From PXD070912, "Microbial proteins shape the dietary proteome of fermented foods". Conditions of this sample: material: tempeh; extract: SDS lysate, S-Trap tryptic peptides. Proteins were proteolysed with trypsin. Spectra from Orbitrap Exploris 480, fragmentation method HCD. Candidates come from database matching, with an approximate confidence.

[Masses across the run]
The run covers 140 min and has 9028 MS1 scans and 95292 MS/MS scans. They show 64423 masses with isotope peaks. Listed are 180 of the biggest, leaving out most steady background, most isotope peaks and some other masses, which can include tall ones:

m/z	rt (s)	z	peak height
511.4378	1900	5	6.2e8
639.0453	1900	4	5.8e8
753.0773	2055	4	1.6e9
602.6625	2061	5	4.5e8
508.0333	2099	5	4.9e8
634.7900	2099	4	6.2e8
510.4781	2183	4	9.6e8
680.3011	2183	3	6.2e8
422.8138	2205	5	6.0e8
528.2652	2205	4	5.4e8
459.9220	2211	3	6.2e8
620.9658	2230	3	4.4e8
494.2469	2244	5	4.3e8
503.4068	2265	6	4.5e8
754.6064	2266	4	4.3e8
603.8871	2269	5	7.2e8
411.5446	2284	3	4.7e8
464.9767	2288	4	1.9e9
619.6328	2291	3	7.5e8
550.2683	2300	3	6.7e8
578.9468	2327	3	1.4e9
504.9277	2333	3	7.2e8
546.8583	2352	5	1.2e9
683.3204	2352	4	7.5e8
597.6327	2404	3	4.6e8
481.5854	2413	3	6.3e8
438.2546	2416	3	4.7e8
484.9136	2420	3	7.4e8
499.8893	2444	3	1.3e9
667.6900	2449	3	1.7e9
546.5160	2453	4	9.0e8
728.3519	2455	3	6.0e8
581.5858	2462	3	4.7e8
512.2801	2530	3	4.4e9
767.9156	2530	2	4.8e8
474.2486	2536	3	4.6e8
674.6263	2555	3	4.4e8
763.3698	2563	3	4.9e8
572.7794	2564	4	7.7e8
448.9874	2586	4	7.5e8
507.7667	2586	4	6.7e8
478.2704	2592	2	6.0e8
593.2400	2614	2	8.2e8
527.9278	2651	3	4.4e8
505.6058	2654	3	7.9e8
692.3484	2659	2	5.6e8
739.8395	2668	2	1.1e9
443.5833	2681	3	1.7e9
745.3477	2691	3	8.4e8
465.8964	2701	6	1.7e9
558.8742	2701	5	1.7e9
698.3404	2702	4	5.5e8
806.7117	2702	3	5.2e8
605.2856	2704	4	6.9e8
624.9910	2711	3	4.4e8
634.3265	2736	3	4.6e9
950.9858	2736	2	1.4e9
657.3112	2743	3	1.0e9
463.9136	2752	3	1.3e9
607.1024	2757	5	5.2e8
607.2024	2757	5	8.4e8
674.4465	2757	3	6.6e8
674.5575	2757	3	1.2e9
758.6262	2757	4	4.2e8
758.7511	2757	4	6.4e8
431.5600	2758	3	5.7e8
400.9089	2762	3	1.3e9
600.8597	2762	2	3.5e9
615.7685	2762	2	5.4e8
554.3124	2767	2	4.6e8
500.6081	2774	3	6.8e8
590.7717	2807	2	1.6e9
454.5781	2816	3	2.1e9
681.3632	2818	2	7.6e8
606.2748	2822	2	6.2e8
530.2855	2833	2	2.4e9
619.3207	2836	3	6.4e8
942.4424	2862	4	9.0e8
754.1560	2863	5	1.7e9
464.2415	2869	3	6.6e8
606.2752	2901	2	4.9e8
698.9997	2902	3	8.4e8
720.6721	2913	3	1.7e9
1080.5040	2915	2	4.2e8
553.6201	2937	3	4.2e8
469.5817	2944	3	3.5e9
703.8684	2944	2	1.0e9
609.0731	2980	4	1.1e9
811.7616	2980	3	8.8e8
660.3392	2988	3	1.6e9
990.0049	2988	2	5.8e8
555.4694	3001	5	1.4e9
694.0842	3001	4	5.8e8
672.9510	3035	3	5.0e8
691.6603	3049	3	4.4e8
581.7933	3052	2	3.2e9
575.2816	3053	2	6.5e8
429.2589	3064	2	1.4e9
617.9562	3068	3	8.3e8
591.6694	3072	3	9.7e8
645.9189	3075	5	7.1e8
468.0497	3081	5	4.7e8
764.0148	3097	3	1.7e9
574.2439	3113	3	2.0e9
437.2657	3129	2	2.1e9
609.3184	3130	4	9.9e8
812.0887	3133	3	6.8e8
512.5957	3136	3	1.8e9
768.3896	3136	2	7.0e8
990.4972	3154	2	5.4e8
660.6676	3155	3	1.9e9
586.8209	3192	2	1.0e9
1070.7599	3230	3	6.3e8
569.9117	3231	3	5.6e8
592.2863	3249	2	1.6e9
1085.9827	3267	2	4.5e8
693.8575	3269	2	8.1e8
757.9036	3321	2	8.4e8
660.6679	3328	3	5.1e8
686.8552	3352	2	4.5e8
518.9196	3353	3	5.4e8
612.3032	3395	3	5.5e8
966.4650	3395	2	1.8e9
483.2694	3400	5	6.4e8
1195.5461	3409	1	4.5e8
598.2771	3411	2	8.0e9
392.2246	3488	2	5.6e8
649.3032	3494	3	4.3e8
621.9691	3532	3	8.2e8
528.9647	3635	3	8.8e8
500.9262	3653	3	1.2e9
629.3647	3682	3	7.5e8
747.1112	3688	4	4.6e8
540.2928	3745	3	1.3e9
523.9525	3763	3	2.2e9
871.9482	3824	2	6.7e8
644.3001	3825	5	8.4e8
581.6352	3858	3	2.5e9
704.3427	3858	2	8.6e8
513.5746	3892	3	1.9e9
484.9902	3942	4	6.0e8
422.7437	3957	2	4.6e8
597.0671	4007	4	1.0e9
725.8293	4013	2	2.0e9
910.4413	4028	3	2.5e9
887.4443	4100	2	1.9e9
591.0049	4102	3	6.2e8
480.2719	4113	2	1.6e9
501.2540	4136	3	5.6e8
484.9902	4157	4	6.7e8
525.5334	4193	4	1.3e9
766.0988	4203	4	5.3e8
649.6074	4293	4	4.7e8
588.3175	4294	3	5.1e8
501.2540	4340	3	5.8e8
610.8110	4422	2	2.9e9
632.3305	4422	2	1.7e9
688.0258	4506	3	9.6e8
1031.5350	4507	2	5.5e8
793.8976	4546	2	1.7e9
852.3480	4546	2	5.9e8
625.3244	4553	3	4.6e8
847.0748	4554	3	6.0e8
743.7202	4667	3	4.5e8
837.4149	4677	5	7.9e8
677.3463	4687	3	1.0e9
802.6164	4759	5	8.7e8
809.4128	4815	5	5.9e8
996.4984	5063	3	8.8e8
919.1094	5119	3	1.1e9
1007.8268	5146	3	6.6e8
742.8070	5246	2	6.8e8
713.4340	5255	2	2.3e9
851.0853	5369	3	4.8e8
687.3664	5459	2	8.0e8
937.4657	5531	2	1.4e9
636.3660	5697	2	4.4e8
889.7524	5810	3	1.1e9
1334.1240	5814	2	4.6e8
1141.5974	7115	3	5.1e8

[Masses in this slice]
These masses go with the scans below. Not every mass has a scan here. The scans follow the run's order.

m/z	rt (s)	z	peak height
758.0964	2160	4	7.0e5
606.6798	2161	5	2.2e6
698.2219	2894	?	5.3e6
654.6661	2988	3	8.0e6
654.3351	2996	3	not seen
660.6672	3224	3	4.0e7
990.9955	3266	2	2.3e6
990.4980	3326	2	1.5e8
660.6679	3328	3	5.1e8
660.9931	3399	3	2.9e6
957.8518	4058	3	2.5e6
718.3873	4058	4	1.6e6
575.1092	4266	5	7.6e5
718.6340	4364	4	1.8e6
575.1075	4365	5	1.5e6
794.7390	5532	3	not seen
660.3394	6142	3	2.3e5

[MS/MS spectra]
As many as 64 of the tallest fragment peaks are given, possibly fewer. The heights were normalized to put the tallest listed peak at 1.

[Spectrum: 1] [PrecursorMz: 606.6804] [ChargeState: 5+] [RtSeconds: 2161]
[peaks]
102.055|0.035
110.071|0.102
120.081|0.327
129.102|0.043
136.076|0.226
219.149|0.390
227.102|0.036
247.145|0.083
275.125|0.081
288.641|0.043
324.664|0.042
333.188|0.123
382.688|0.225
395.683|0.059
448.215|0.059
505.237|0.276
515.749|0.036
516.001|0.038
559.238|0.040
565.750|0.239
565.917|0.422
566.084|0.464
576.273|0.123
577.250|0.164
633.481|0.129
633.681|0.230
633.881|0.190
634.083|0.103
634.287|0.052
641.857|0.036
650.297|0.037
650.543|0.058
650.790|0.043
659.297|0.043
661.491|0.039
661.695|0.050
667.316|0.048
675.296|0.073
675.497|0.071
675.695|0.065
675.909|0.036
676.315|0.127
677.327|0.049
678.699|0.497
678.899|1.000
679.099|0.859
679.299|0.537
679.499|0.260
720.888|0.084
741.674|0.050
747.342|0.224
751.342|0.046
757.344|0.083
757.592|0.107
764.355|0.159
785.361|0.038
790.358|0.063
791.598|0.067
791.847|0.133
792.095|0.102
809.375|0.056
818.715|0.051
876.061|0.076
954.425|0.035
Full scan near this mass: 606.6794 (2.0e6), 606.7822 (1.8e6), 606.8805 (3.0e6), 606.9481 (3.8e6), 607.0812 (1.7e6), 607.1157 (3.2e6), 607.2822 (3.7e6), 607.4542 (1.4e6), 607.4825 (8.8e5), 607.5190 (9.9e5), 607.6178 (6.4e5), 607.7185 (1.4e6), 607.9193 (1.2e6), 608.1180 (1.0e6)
Potential peptides:
* HHGSTGVNPGIDTHNQQHGTTGGYAGDTGR (highly likely)
Ions assigned: 110.071 = H immonium, 136.076 = Y immonium, 275.125 = b2, 288.641 = y6²⁺, 333.188 = y3, 395.683 = b8²⁺, 448.215 = y4, 505.237 = y5, 559.238 = b6-H2O, 576.273 = y6, 577.250 = b6, 676.315 = b7, 747.342 = y22³⁺, 764.355 = b23³⁺, 785.361 = y23³⁺, 790.358 = b8, 954.425 = y10

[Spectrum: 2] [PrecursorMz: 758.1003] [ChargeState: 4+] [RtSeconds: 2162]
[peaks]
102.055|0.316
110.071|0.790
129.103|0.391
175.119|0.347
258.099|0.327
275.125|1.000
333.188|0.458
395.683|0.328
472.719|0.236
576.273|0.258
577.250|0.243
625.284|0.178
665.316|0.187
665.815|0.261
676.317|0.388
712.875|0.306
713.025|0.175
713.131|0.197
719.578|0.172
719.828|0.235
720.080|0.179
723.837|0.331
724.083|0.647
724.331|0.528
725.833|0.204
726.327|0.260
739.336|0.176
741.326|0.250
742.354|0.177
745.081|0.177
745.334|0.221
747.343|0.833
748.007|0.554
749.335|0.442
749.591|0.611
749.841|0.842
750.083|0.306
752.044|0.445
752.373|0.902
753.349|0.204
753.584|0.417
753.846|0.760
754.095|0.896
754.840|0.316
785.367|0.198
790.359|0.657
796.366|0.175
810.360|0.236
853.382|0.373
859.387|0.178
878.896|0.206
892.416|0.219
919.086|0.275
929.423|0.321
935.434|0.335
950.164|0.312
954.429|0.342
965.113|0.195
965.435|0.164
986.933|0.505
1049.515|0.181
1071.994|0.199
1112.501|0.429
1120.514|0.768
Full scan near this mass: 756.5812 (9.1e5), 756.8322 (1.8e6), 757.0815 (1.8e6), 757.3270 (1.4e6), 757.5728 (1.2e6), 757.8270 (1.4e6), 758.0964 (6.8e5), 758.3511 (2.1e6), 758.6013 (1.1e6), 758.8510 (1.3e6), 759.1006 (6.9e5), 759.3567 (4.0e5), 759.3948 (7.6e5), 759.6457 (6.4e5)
The same neutral mass as scan 1, at another charge and at about the same time. Recurring here: scan 1's b7, b8, b8²⁺, y3, y6, y10, y22³⁺ and y23³⁺.
Potential peptides:
* HHGSTGVNPGIDTHNQQHGTTGGYAGDTGR (almost certain)
Ions assigned: 110.071 = H immonium, 175.119 = y1, 275.125 = b2, 333.188 = y3, 395.683 = b8²⁺, 472.719 = b10²⁺, 576.273 = y6, 577.250 = b6, 625.284 = y13²⁺, 676.317 = b7, 723.837 = y29⁴⁺, 724.083 = y29⁴⁺ 13C, 724.331 = y29⁴⁺ 13C2, 726.327 = b21³⁺, 739.336 = y7, 745.334 = b22³⁺, 747.343 = y22³⁺, 753.349 = y15²⁺, 753.584 = precursor-H2O⁴⁺, 753.846 = precursor-NH3⁴⁺, 754.095 = precursor-NH3⁴⁺ 13C, 785.367 = y23³⁺, 790.359 = b8, 796.366 = y8, 810.360 = y16²⁺, 853.382 = y9, 878.896 = y17²⁺, 919.086 = y28³⁺, 929.423 = y18²⁺, 954.429 = y10, 986.933 = y19²⁺, 1071.994 = y21²⁺, 1112.501 = y12, 1120.514 = y22²⁺

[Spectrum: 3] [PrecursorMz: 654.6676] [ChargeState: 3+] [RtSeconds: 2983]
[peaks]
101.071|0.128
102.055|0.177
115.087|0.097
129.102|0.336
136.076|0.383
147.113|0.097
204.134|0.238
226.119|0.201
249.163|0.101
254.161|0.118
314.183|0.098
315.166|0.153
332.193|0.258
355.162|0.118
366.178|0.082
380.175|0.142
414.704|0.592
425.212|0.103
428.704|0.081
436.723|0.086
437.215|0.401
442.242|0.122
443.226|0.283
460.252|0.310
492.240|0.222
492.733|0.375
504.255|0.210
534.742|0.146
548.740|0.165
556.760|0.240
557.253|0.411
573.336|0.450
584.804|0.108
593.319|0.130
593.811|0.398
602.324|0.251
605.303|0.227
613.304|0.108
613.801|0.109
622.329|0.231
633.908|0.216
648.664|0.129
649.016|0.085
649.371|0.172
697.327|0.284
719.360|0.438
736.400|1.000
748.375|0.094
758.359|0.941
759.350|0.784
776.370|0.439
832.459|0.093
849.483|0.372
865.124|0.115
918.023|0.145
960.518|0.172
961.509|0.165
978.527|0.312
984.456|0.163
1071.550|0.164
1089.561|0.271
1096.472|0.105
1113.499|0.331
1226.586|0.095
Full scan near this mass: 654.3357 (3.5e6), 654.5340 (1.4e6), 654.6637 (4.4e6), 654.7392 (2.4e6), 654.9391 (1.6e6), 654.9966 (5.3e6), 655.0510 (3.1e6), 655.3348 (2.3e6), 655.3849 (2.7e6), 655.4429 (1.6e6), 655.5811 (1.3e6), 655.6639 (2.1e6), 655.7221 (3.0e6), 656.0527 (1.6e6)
Potential peptides:
* RPSYTNGPQ(-nh3)EIYIQQGK (highly likely)
Ions assigned: 101.071 = Q immonium, 102.055 = E immonium, 129.102 = y1-H2O, 136.076 = Y immonium, 147.113 = y1, 204.134 = y2, 254.161 = b2, 314.183 = y3-H2O, 315.166 = y3-NH3, 332.193 = y3, 380.175 = b7-NH3²⁺, 428.704 = b8-NH3²⁺, 437.215 = b8²⁺, 442.242 = y4-H2O, 443.226 = y4-NH3, 460.252 = y4, 492.733 = b9²⁺, 504.255 = b4, 548.740 = b10-NH3²⁺, 557.253 = b10²⁺, 573.336 = y5, 584.804 = y10-H2O²⁺, 593.811 = y10²⁺, 605.303 = b5, 613.801 = b11²⁺, 648.664 = precursor-H2O³⁺, 736.400 = y6, 748.375 = a7, 758.359 = b7-H2O, 759.350 = b7-NH3, 776.370 = b7, 832.459 = y7-NH3, 849.483 = y7, 960.518 = y8-H2O, 961.509 = y8-NH3, 978.527 = y8, 984.456 = b9, 1071.550 = y9-H2O, 1089.561 = y9, 1096.472 = b10-NH3, 1113.499 = b10, 1226.586 = b11

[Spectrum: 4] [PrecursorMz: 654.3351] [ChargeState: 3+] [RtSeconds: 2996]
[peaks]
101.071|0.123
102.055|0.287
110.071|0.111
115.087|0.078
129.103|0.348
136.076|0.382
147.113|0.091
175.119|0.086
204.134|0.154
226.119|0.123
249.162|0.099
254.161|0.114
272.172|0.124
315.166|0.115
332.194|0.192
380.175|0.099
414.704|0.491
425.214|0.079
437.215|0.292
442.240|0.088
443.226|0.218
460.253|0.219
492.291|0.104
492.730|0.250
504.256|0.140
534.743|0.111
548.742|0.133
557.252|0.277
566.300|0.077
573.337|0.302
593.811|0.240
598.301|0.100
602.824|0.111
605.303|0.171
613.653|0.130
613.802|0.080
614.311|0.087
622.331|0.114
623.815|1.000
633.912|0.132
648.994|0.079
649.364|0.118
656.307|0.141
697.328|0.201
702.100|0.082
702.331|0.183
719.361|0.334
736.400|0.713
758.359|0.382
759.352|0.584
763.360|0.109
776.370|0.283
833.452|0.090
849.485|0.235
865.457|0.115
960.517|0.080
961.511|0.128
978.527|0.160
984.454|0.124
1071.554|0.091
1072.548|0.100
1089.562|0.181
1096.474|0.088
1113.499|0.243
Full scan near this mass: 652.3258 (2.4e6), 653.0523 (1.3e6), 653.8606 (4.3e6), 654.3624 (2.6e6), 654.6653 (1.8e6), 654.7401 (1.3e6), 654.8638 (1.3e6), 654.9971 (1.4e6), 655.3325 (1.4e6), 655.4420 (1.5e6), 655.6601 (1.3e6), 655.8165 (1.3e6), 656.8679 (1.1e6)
Compared with scan 3, this peptide measures about 1.00 Da lighter. Recurring here: scan 3's b8²⁺, y1, y2, y3, y4, y5, y6 and y7.
Potential peptides:
* RPSYTNGPQE(-h2o)IYIQQGK (more likely than not)
Ions assigned: 101.071 = Q immonium, 129.103 = y1-H2O, 136.076 = Y immonium, 147.113 = y1, 204.134 = y2, 226.119 = PQ internal, 254.161 = b2, 315.166 = y3-NH3, 332.194 = y3, 380.175 = b7-NH3²⁺, 437.215 = b8²⁺, 442.240 = y4-H2O, 443.226 = y4-NH3, 460.253 = y4, 492.730 = b9-NH3²⁺, 504.256 = b4, 573.337 = y5, 605.303 = b5, 736.400 = y6, 758.359 = b7-H2O, 776.370 = b7, 849.485 = y7, 960.517 = y8, 984.454 = b9-NH3, 1071.554 = y9-NH3, 1072.548 = y9-NH3 13C

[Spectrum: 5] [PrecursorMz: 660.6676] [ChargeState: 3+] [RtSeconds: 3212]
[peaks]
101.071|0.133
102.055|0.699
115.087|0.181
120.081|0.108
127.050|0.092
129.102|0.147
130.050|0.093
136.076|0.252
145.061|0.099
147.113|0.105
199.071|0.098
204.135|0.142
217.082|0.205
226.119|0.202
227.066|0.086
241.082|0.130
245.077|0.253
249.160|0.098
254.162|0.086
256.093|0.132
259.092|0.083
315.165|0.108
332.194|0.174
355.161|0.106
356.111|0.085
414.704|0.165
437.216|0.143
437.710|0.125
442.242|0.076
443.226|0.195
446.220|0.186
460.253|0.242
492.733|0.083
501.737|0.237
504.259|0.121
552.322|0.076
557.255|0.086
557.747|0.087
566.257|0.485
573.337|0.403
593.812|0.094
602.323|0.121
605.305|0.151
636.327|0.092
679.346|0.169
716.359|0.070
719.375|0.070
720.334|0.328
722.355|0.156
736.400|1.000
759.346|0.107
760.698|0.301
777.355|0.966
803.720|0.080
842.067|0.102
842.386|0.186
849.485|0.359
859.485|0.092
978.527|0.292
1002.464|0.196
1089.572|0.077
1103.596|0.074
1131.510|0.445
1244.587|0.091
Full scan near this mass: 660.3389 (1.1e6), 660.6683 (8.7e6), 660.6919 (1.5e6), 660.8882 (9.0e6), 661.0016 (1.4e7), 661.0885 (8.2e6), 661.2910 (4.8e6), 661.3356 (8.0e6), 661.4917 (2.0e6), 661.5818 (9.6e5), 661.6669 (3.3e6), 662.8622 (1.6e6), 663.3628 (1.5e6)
Compared with scan 3, this peptide measures about 18.00 Da heavier. The peaks in common include scan 3's y1, y2, y3, y4, y5, y6, y7 and y8. Shifted by that mass, divided by the ion's charge: scan 3's b9 to 1002.464, b9²⁺ to 501.737, b10 to 1131.510, b10²⁺ to 566.257, b11 to 1244.587.
Potential peptides:
* RPSYTN(deam)GPQEIYIQQGK (almost certain)
Ions assigned: 101.071 = Q immonium, 102.055 = E immonium, 129.102 = y1-H2O, 136.076 = Y immonium, 147.113 = y1, 199.071 = TN(deam)-H2O internal, 204.135 = y2, 217.082 = TN(deam) internal, 226.119 = PQ internal, 254.162 = b2, 315.165 = y3-NH3, 332.194 = y3, 355.161 = PQE internal, 437.710 = b8²⁺, 442.242 = y4-H2O, 443.226 = y4-NH3, 460.253 = y4, 492.733 = b9-H2O²⁺, 501.737 = b9²⁺, 504.259 = b4, 557.255 = b10-H2O²⁺, 557.747 = b10-NH3²⁺, 566.257 = b10²⁺, 573.337 = y5, 593.812 = y10-NH3²⁺, 602.323 = y10²⁺, 605.305 = b5, 679.346 = y12-H2O²⁺, 719.375 = y6-NH3, 720.334 = b6, 736.400 = y6, 759.346 = b7-H2O, 777.355 = b7, 849.485 = y7, 978.527 = y8, 1002.464 = b9, 1131.510 = b10, 1244.587 = b11

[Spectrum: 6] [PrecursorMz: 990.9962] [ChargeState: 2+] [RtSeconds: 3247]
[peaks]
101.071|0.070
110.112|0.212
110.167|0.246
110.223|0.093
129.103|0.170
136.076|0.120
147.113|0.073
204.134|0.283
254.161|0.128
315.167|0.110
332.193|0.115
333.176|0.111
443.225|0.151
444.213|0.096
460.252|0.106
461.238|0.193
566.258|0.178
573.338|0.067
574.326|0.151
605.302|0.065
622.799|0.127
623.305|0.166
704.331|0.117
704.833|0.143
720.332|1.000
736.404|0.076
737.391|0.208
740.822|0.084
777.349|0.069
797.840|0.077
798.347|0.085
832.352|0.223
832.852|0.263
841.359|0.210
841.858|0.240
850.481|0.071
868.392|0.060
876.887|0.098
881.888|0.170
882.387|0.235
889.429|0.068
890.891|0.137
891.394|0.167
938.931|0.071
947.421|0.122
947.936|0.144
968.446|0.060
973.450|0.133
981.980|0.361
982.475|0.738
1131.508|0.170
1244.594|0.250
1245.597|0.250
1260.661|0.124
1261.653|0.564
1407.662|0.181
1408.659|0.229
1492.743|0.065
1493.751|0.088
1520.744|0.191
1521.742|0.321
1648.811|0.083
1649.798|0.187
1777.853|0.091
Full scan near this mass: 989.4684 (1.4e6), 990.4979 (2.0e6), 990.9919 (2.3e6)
Potential peptides:
* RPSYTN(deam)GPQEIYIQQGK isolated at M+1 (about even)
* RPSYTN(deam)GPQEIYIQQ(deam)GK (less likely)
* RPSYTN(deam)GPQEIYIQ(deam)QGK (less likely)
Ions assigned (best match): 101.071 = Q immonium, 129.103 = y1-H2O, 136.076 = Y immonium, 147.113 = y1, 204.134 = y2, 254.161 = b2, 315.167 = y3-NH3, 332.193 = y3, 443.225 = y4-NH3, 460.252 = y4, 566.258 = b10²⁺, 573.338 = y5, 605.302 = b5, 622.799 = b11²⁺, 623.305 = b11²⁺ 13C, 704.331 = b12²⁺, 704.833 = b12²⁺ 13C, 720.332 = b6, 736.404 = y6, 777.349 = b7, 981.980 = precursor-NH3²⁺, 982.475 = precursor-NH3²⁺ 13C, 1131.508 = b10, 1244.594 = b11, 1245.597 = b11 13C, 1260.661 = y11, 1407.662 = b12, 1408.659 = b12 13C, 1492.743 = a13, 1493.751 = a13 13C, 1520.744 = b13, 1521.742 = b13 13C, 1648.811 = b14

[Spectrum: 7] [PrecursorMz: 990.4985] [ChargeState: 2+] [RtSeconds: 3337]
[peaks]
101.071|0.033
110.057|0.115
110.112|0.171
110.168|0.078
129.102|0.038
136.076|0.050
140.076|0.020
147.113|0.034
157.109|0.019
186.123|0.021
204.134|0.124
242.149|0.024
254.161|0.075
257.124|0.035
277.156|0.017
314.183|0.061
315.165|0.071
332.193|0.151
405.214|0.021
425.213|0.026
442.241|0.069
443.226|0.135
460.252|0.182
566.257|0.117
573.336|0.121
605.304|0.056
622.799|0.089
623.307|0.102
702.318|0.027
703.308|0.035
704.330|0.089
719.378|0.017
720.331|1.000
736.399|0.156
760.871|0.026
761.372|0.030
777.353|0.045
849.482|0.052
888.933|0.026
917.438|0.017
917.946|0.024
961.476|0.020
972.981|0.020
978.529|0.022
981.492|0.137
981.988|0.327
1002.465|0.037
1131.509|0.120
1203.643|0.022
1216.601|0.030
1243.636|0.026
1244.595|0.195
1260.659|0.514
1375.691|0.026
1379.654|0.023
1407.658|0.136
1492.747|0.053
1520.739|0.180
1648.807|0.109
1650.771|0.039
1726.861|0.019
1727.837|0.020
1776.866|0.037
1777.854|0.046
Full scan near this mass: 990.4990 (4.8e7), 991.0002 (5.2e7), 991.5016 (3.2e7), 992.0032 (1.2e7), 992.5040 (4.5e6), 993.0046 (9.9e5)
Same neutral mass as scan 5, in a different charge state, but 2 min later. Recurring here: that scan's y1, y2, y3, y4, y5, y6, y7 and y8.
Potential peptides:
* RPSYTN(deam)GPQEIYIQQGK (almost certain)
Ions assigned: 101.071 = Q immonium, 129.102 = y1-H2O, 136.076 = Y immonium, 147.113 = y1, 186.123 = y2-H2O, 204.134 = y2, 242.149 = IQ internal, 254.161 = b2, 257.124 = QQ internal, 277.156 = IY internal, 314.183 = y3-H2O, 315.165 = y3-NH3, 332.193 = y3, 405.214 = YIQ internal, 442.241 = y4-H2O, 443.226 = y4-NH3, 460.252 = y4, 566.257 = b10²⁺, 573.336 = y5, 605.304 = b5, 622.799 = b11²⁺, 702.318 = b6-H2O, 703.308 = b6-NH3, 704.330 = b12²⁺, 719.378 = y6-NH3, 720.331 = b6, 736.399 = y6, 760.871 = b13²⁺, 761.372 = b13²⁺ 13C, 777.353 = b7, 849.482 = y7, 888.933 = b15²⁺, 917.438 = b16²⁺, 917.946 = b16²⁺ 13C, 978.529 = y8, 981.492 = precursor-H2O²⁺, 981.988 = precursor-NH3²⁺, 1002.465 = b9, 1131.509 = b10, 1203.643 = y10, 1216.601 = a11, 1243.636 = y11-NH3, 1244.595 = b11, 1260.659 = y11, 1375.691 = y12, 1379.654 = a12, 1407.658 = b12, 1492.747 = a13, 1520.739 = b13, 1648.807 = b14, 1776.866 = b15, 1777.854 = b15 13C

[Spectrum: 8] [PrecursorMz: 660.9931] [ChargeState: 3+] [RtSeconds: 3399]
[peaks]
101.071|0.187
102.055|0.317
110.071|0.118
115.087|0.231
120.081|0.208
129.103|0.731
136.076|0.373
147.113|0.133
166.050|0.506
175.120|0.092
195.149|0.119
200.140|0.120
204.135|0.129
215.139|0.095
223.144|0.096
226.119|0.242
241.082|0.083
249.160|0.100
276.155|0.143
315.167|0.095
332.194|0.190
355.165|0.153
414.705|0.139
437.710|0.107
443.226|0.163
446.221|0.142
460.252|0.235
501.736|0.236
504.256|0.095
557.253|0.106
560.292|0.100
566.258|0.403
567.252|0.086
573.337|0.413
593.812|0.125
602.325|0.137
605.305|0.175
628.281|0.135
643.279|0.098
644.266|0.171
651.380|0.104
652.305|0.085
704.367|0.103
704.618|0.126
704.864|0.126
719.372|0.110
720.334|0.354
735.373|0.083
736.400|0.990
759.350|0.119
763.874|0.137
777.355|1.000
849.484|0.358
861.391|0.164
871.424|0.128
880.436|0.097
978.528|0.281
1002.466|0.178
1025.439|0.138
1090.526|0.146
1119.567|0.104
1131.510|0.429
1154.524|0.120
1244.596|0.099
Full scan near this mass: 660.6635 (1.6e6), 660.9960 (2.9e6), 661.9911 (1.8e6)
Potential peptides:
* RPSYTN(deam)GPQEIYIQQGK isolated at M+1 (highly likely)
Ions assigned: 101.071 = Q immonium, 102.055 = E immonium, 129.103 = y1-H2O, 136.076 = Y immonium, 147.113 = y1, 204.135 = y2, 226.119 = PQ internal, 315.167 = y3-NH3, 332.194 = y3, 355.165 = PQE internal, 437.710 = b8²⁺, 443.226 = y4-NH3, 460.252 = y4, 501.736 = b9²⁺, 504.256 = b4, 557.253 = b10-H2O²⁺, 566.258 = b10²⁺, 573.337 = y5, 593.812 = y10-NH3²⁺, 602.325 = y10²⁺, 605.305 = b5, 719.372 = y6-NH3, 720.334 = b6, 736.400 = y6, 759.350 = b7-H2O, 777.355 = b7, 849.484 = y7, 978.528 = y8, 1002.466 = b9, 1131.510 = b10, 1244.596 = b11

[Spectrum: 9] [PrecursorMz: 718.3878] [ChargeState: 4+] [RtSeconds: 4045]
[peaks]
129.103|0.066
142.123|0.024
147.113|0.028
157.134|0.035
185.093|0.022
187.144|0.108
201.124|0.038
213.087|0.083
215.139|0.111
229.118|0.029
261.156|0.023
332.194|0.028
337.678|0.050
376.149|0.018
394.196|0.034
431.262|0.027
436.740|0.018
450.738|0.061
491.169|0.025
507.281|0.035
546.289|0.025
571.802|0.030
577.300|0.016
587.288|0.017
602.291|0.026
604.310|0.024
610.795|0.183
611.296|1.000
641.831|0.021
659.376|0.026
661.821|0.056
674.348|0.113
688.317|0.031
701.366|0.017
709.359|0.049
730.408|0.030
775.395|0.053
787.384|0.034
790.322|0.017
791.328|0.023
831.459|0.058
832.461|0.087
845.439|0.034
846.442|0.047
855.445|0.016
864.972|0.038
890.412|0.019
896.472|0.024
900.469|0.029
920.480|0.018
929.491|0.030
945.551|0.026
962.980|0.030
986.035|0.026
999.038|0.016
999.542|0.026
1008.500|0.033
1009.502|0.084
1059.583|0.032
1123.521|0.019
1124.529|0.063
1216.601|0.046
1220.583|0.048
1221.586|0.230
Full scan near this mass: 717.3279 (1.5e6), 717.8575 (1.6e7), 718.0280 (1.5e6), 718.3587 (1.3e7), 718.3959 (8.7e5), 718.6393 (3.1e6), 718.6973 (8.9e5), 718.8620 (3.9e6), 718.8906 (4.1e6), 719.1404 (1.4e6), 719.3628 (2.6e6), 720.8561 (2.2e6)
Potential peptides:
* ALNDHHVLLEGTLLKPNMVTPGSQSAK (highly likely)
Ions assigned: 129.103 = y1-H2O, 147.113 = y1, 157.134 = a2, 201.124 = y2-NH3, 337.678 = y7²⁺, 394.196 = b7²⁺, 450.738 = b8²⁺, 507.281 = b9²⁺, 571.802 = b10²⁺, 577.300 = y6, 641.831 = b12-H2O²⁺, 674.348 = y7, 688.317 = b6, 775.395 = y8, 787.384 = b7, 864.972 = y17²⁺, 900.469 = b8, 920.480 = y18-H2O²⁺, 929.491 = y18²⁺, 986.035 = y19²⁺, 999.038 = b18²⁺, 999.542 = b18²⁺ 13C, 1216.601 = y12
Looks chimeric with: LTPDYDALDVANK/2 at m/z 717.86, with 215.139 = b2, 261.156 = y2, 332.194 = y3, 431.262 = y4, 546.289 = y5, 659.376 = y6, 730.408 = y7, 845.439 = y8, 1008.500 = y9, 1123.521 = y10, 1220.583 = y11

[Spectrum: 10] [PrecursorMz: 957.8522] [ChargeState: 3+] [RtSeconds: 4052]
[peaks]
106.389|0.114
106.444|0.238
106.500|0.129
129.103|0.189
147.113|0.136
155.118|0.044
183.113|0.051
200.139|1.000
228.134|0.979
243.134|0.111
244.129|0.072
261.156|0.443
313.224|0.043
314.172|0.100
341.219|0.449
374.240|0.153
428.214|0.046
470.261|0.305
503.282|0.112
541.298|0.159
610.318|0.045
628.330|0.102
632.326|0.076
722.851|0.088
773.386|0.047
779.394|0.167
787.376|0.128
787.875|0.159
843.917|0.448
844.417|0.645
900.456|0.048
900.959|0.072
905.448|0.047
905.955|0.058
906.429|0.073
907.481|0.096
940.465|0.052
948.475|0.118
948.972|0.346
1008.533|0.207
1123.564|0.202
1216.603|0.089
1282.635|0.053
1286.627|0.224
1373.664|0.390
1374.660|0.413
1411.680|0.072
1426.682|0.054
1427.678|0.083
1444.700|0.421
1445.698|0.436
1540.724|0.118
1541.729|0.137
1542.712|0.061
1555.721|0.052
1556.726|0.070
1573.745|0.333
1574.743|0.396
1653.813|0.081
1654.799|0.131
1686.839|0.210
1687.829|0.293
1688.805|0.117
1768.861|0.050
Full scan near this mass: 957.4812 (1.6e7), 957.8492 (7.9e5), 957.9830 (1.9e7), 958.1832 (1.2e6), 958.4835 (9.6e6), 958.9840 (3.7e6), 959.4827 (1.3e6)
Potential peptides:
* ALNDHHVLLEGTLLKPNMVTPGSQSAK isolated at M+1 (about even)
Ions assigned: 129.103 = y1-H2O, 147.113 = y1, 200.139 = y2-H2O, 787.376 = b7, 900.456 = b8, 1216.603 = y12, 1282.635 = b12-H2O

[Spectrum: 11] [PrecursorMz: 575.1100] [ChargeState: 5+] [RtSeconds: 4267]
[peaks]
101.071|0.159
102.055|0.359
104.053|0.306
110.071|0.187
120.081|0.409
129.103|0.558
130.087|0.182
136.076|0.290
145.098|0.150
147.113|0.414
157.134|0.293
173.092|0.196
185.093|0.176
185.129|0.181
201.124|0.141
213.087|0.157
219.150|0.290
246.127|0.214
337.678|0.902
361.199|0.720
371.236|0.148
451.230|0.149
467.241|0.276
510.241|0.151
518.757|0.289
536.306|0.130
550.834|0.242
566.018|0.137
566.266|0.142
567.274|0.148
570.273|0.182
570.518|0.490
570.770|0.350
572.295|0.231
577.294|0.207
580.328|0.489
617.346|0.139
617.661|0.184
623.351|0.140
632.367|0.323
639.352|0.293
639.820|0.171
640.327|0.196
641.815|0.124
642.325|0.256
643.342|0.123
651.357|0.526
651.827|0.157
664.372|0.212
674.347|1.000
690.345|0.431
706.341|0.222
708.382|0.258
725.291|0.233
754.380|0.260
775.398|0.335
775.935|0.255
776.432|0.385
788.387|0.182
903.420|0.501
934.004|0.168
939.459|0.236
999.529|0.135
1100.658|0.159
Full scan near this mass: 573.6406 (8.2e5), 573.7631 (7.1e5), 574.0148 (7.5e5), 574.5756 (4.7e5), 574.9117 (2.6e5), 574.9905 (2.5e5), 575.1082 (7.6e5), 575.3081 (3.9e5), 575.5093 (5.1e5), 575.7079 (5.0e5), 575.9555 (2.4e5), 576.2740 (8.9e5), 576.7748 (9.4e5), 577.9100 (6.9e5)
Against scan 9, the neutral mass is about 0.99 Da heavier. Recurring here: that scan's y1, y6, y7, y7²⁺ and y8. Moved by the same mass, divided by the ion's charge: scan 9's b8²⁺ to 451.230, b10²⁺ to 572.295, b18²⁺ to 999.529.
Potential peptides:
* ALN(deam)DHHVLLEGTLLKPNMVTPGSQSAK (more likely than not)
Ions assigned: 101.071 = Q immonium, 102.055 = E immonium, 104.053 = M immonium, 110.071 = H immonium, 129.103 = y1-H2O, 130.087 = y1-NH3, 147.113 = y1, 157.134 = a2, 185.129 = b2, 201.124 = y2-NH3, 337.678 = y7²⁺, 451.230 = b8²⁺, 572.295 = b10²⁺, 577.294 = y6, 642.325 = b12-H2O²⁺, 674.347 = y7, 775.398 = y8, 934.004 = b17²⁺, 999.529 = b18²⁺

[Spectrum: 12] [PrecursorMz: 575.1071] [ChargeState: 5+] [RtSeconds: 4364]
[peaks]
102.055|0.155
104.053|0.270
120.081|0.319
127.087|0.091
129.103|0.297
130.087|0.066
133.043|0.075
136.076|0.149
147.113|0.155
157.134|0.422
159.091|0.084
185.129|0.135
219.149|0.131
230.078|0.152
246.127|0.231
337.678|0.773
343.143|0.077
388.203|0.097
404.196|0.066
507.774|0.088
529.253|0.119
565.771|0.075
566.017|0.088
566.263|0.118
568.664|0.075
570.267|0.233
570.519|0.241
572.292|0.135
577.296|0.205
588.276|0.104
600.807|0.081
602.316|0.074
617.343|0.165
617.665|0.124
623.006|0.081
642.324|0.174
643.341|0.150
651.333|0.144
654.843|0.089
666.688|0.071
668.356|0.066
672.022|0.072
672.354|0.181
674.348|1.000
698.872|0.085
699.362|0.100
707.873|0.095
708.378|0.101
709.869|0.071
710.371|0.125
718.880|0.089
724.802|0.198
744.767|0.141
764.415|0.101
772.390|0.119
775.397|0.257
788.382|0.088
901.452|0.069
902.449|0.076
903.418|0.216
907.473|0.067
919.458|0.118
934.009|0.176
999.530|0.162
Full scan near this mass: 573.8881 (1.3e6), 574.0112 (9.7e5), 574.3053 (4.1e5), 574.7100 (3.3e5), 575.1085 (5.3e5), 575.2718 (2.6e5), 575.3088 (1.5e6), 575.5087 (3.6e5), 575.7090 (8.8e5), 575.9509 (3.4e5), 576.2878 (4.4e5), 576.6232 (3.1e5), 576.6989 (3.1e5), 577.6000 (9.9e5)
Compared with scan 9, this peptide measures about 0.98 Da heavier. Shared peaks include scan 9's y1, y6, y7, y7²⁺ and y8. Moved by the same mass, divided by the ion's charge: that scan's b8 to 901.452, b9²⁺ to 507.774, b10²⁺ to 572.292, b18²⁺ to 999.530.
Potential peptides:
* ALN(deam)DHHVLLEGTLLKPNMVTPGSQSAK (highly likely)
Ions assigned: 102.055 = E immonium, 104.053 = M immonium, 129.103 = y1-H2O, 130.087 = y1-NH3, 147.113 = y1, 157.134 = a2, 185.129 = b2, 337.678 = y7²⁺, 343.143 = PNM internal, 388.203 = y8²⁺, 507.774 = b9²⁺, 572.292 = b10²⁺, 577.296 = y6, 600.807 = b11²⁺, 623.006 = b17³⁺, 642.324 = b12-H2O²⁺, 651.333 = b12²⁺, 666.688 = b18³⁺, 674.348 = y7, 698.872 = b13-H2O²⁺, 699.362 = b13-NH3²⁺, 707.873 = b13²⁺, 708.378 = b13²⁺ 13C, 764.415 = b14²⁺, 775.397 = y8, 901.452 = b8, 902.449 = b8 13C, 934.009 = b17²⁺, 999.530 = b18²⁺

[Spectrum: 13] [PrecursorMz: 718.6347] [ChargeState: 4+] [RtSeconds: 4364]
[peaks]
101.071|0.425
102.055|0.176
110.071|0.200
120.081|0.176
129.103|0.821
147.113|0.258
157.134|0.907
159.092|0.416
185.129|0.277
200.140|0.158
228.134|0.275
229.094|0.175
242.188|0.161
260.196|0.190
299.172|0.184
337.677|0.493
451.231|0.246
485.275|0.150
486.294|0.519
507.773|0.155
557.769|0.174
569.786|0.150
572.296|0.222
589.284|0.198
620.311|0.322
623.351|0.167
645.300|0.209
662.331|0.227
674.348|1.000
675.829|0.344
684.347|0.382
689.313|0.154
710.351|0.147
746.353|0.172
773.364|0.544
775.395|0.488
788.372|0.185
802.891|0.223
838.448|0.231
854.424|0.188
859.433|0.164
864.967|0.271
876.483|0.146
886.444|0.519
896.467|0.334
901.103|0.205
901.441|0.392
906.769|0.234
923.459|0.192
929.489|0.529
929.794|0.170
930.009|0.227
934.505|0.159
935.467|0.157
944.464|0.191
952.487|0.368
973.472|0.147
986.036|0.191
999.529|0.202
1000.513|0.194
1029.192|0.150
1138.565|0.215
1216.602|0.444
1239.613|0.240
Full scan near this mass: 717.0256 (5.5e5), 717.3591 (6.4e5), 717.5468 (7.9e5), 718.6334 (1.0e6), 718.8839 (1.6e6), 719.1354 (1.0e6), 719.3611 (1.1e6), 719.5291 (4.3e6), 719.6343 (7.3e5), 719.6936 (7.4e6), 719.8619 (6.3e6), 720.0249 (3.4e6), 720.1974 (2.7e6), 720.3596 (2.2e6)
The same neutral mass as scan 12, in a different charge state and at about the same time. The peaks in common include scan 12's b2, b9²⁺, b10²⁺, b18²⁺, y1, y7, y7²⁺ and y8.
Potential peptides:
* ALN(deam)DHHVLLEGTLLKPNMVTPGSQSAK (more likely than not)
Ions assigned: 101.071 = Q immonium, 102.055 = E immonium, 110.071 = H immonium, 129.103 = y1-H2O, 147.113 = y1, 157.134 = a2, 185.129 = b2, 200.140 = y2-H2O, 337.677 = y7²⁺, 451.231 = b8²⁺, 507.773 = b9²⁺, 572.296 = b10²⁺, 674.348 = y7, 775.395 = y8, 788.372 = b7, 864.967 = y17²⁺, 896.467 = y25³⁺, 929.489 = y18²⁺, 986.036 = y19²⁺, 999.529 = b18²⁺, 1216.602 = y12

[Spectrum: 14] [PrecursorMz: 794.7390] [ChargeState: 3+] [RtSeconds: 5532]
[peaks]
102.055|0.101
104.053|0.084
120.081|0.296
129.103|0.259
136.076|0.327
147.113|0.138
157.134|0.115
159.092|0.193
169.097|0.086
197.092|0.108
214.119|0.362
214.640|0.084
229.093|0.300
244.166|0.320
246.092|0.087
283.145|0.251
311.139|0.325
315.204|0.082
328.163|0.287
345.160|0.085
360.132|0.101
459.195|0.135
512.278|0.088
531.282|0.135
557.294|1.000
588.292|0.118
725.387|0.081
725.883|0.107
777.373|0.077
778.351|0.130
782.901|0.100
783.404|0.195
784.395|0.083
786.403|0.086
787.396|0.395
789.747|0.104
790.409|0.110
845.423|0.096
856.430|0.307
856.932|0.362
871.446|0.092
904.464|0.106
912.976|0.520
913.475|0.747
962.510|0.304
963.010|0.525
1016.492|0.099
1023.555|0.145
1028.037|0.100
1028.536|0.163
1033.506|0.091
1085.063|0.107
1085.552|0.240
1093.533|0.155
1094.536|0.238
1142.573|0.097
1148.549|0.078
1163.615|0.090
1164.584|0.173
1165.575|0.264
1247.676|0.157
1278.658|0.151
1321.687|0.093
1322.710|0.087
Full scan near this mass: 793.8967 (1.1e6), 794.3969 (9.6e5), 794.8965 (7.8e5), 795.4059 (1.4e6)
Potential peptides:
* VNNMVLFDQGTYDKLLSEAPK (almost certain)
Ions assigned: 102.055 = E immonium, 104.053 = M immonium, 120.081 = F immonium, 129.103 = y1-H2O, 136.076 = Y immonium, 147.113 = y1, 197.092 = b2-NH3, 214.119 = b2, 244.166 = y2, 311.139 = b3-NH3, 315.204 = y3, 328.163 = b3, 345.160 = NMV internal, 459.195 = b4, 531.282 = y5, 725.387 = y13²⁺, 725.883 = y13²⁺ 13C, 782.901 = y14²⁺, 856.430 = y15²⁺, 856.932 = y15²⁺ 13C, 904.464 = y16-NH3²⁺, 912.976 = y16²⁺, 913.475 = y16²⁺ 13C, 962.510 = y17²⁺, 963.010 = y17²⁺ 13C, 1028.037 = y18²⁺, 1028.536 = y18²⁺ 13C, 1085.063 = y19²⁺, 1163.615 = y10, 1247.676 = y11-NH3, 1321.687 = y12

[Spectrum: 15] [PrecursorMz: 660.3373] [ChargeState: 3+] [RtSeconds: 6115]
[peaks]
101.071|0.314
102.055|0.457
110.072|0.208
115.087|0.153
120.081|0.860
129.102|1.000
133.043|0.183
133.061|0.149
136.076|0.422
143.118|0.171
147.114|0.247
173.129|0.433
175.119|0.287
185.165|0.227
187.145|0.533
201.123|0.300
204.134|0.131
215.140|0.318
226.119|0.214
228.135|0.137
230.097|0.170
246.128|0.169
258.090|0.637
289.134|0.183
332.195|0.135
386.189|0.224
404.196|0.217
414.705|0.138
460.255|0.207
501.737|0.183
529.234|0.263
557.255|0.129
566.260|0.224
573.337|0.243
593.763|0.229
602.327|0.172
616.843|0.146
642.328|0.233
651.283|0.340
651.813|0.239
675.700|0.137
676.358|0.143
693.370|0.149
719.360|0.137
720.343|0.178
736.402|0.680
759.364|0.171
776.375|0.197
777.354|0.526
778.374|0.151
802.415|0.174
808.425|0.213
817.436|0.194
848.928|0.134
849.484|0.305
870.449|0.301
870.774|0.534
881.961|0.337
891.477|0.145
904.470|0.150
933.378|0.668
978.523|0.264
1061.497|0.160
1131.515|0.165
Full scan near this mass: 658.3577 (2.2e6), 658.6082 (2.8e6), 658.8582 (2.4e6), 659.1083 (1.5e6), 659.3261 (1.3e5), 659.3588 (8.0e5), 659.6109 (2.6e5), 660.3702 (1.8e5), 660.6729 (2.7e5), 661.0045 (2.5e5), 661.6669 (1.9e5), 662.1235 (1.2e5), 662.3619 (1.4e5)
Relative to scan 5, the neutral mass is about 0.99 Da lighter. Shared peaks include scan 5's y2, y3, y4, y5, y6, y7, y8 and y10²⁺. Shifted by that mass: that scan's b6 to 719.360, b7 to 776.375.
Potential peptides:
* RPSYTNGPQEIYIQQGK (almost certain)
Ions assigned: 101.071 = Q immonium, 102.055 = E immonium, 129.102 = y1-H2O, 136.076 = Y immonium, 147.114 = y1, 204.134 = y2, 332.195 = y3, 460.255 = y4, 557.255 = b10-NH3²⁺, 573.337 = y5, 602.327 = y10²⁺, 719.360 = b6, 736.402 = y6, 776.375 = b7, 849.484 = y7, 978.523 = y8

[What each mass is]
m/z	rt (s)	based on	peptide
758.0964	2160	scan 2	HHGSTGVNPGIDTHNQQHGTTGGYAGDTGR
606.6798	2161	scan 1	HHGSTGVNPGIDTHNQQHGTTGGYAGDTGR
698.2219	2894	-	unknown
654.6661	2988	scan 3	RPSYTNGPQ(-nh3)EIYIQQGK
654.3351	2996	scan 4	RPSYTNGPQE(-h2o)IYIQQGK (uncertain)
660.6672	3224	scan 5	RPSYTN(deam)GPQEIYIQQGK
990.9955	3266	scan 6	RPSYTN(deam)GPQEIYIQQGK isolated at M+1 (modification uncertain)
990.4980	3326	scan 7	RPSYTN(deam)GPQEIYIQQGK
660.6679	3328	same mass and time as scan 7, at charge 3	RPSYTN(deam)GPQEIYIQQGK
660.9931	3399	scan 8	RPSYTN(deam)GPQEIYIQQGK isolated at M+1
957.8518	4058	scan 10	ALNDHHVLLEGTLLKPNMVTPGSQSAK isolated at M+1 (uncertain)
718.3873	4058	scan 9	ALNDHHVLLEGTLLKPNMVTPGSQSAK
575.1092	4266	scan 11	ALN(deam)DHHVLLEGTLLKPNMVTPGSQSAK (uncertain)
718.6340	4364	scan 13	ALN(deam)DHHVLLEGTLLKPNMVTPGSQSAK (uncertain)
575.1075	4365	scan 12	ALN(deam)DHHVLLEGTLLKPNMVTPGSQSAK
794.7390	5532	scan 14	VNNMVLFDQGTYDKLLSEAPK
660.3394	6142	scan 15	RPSYTNGPQEIYIQQGK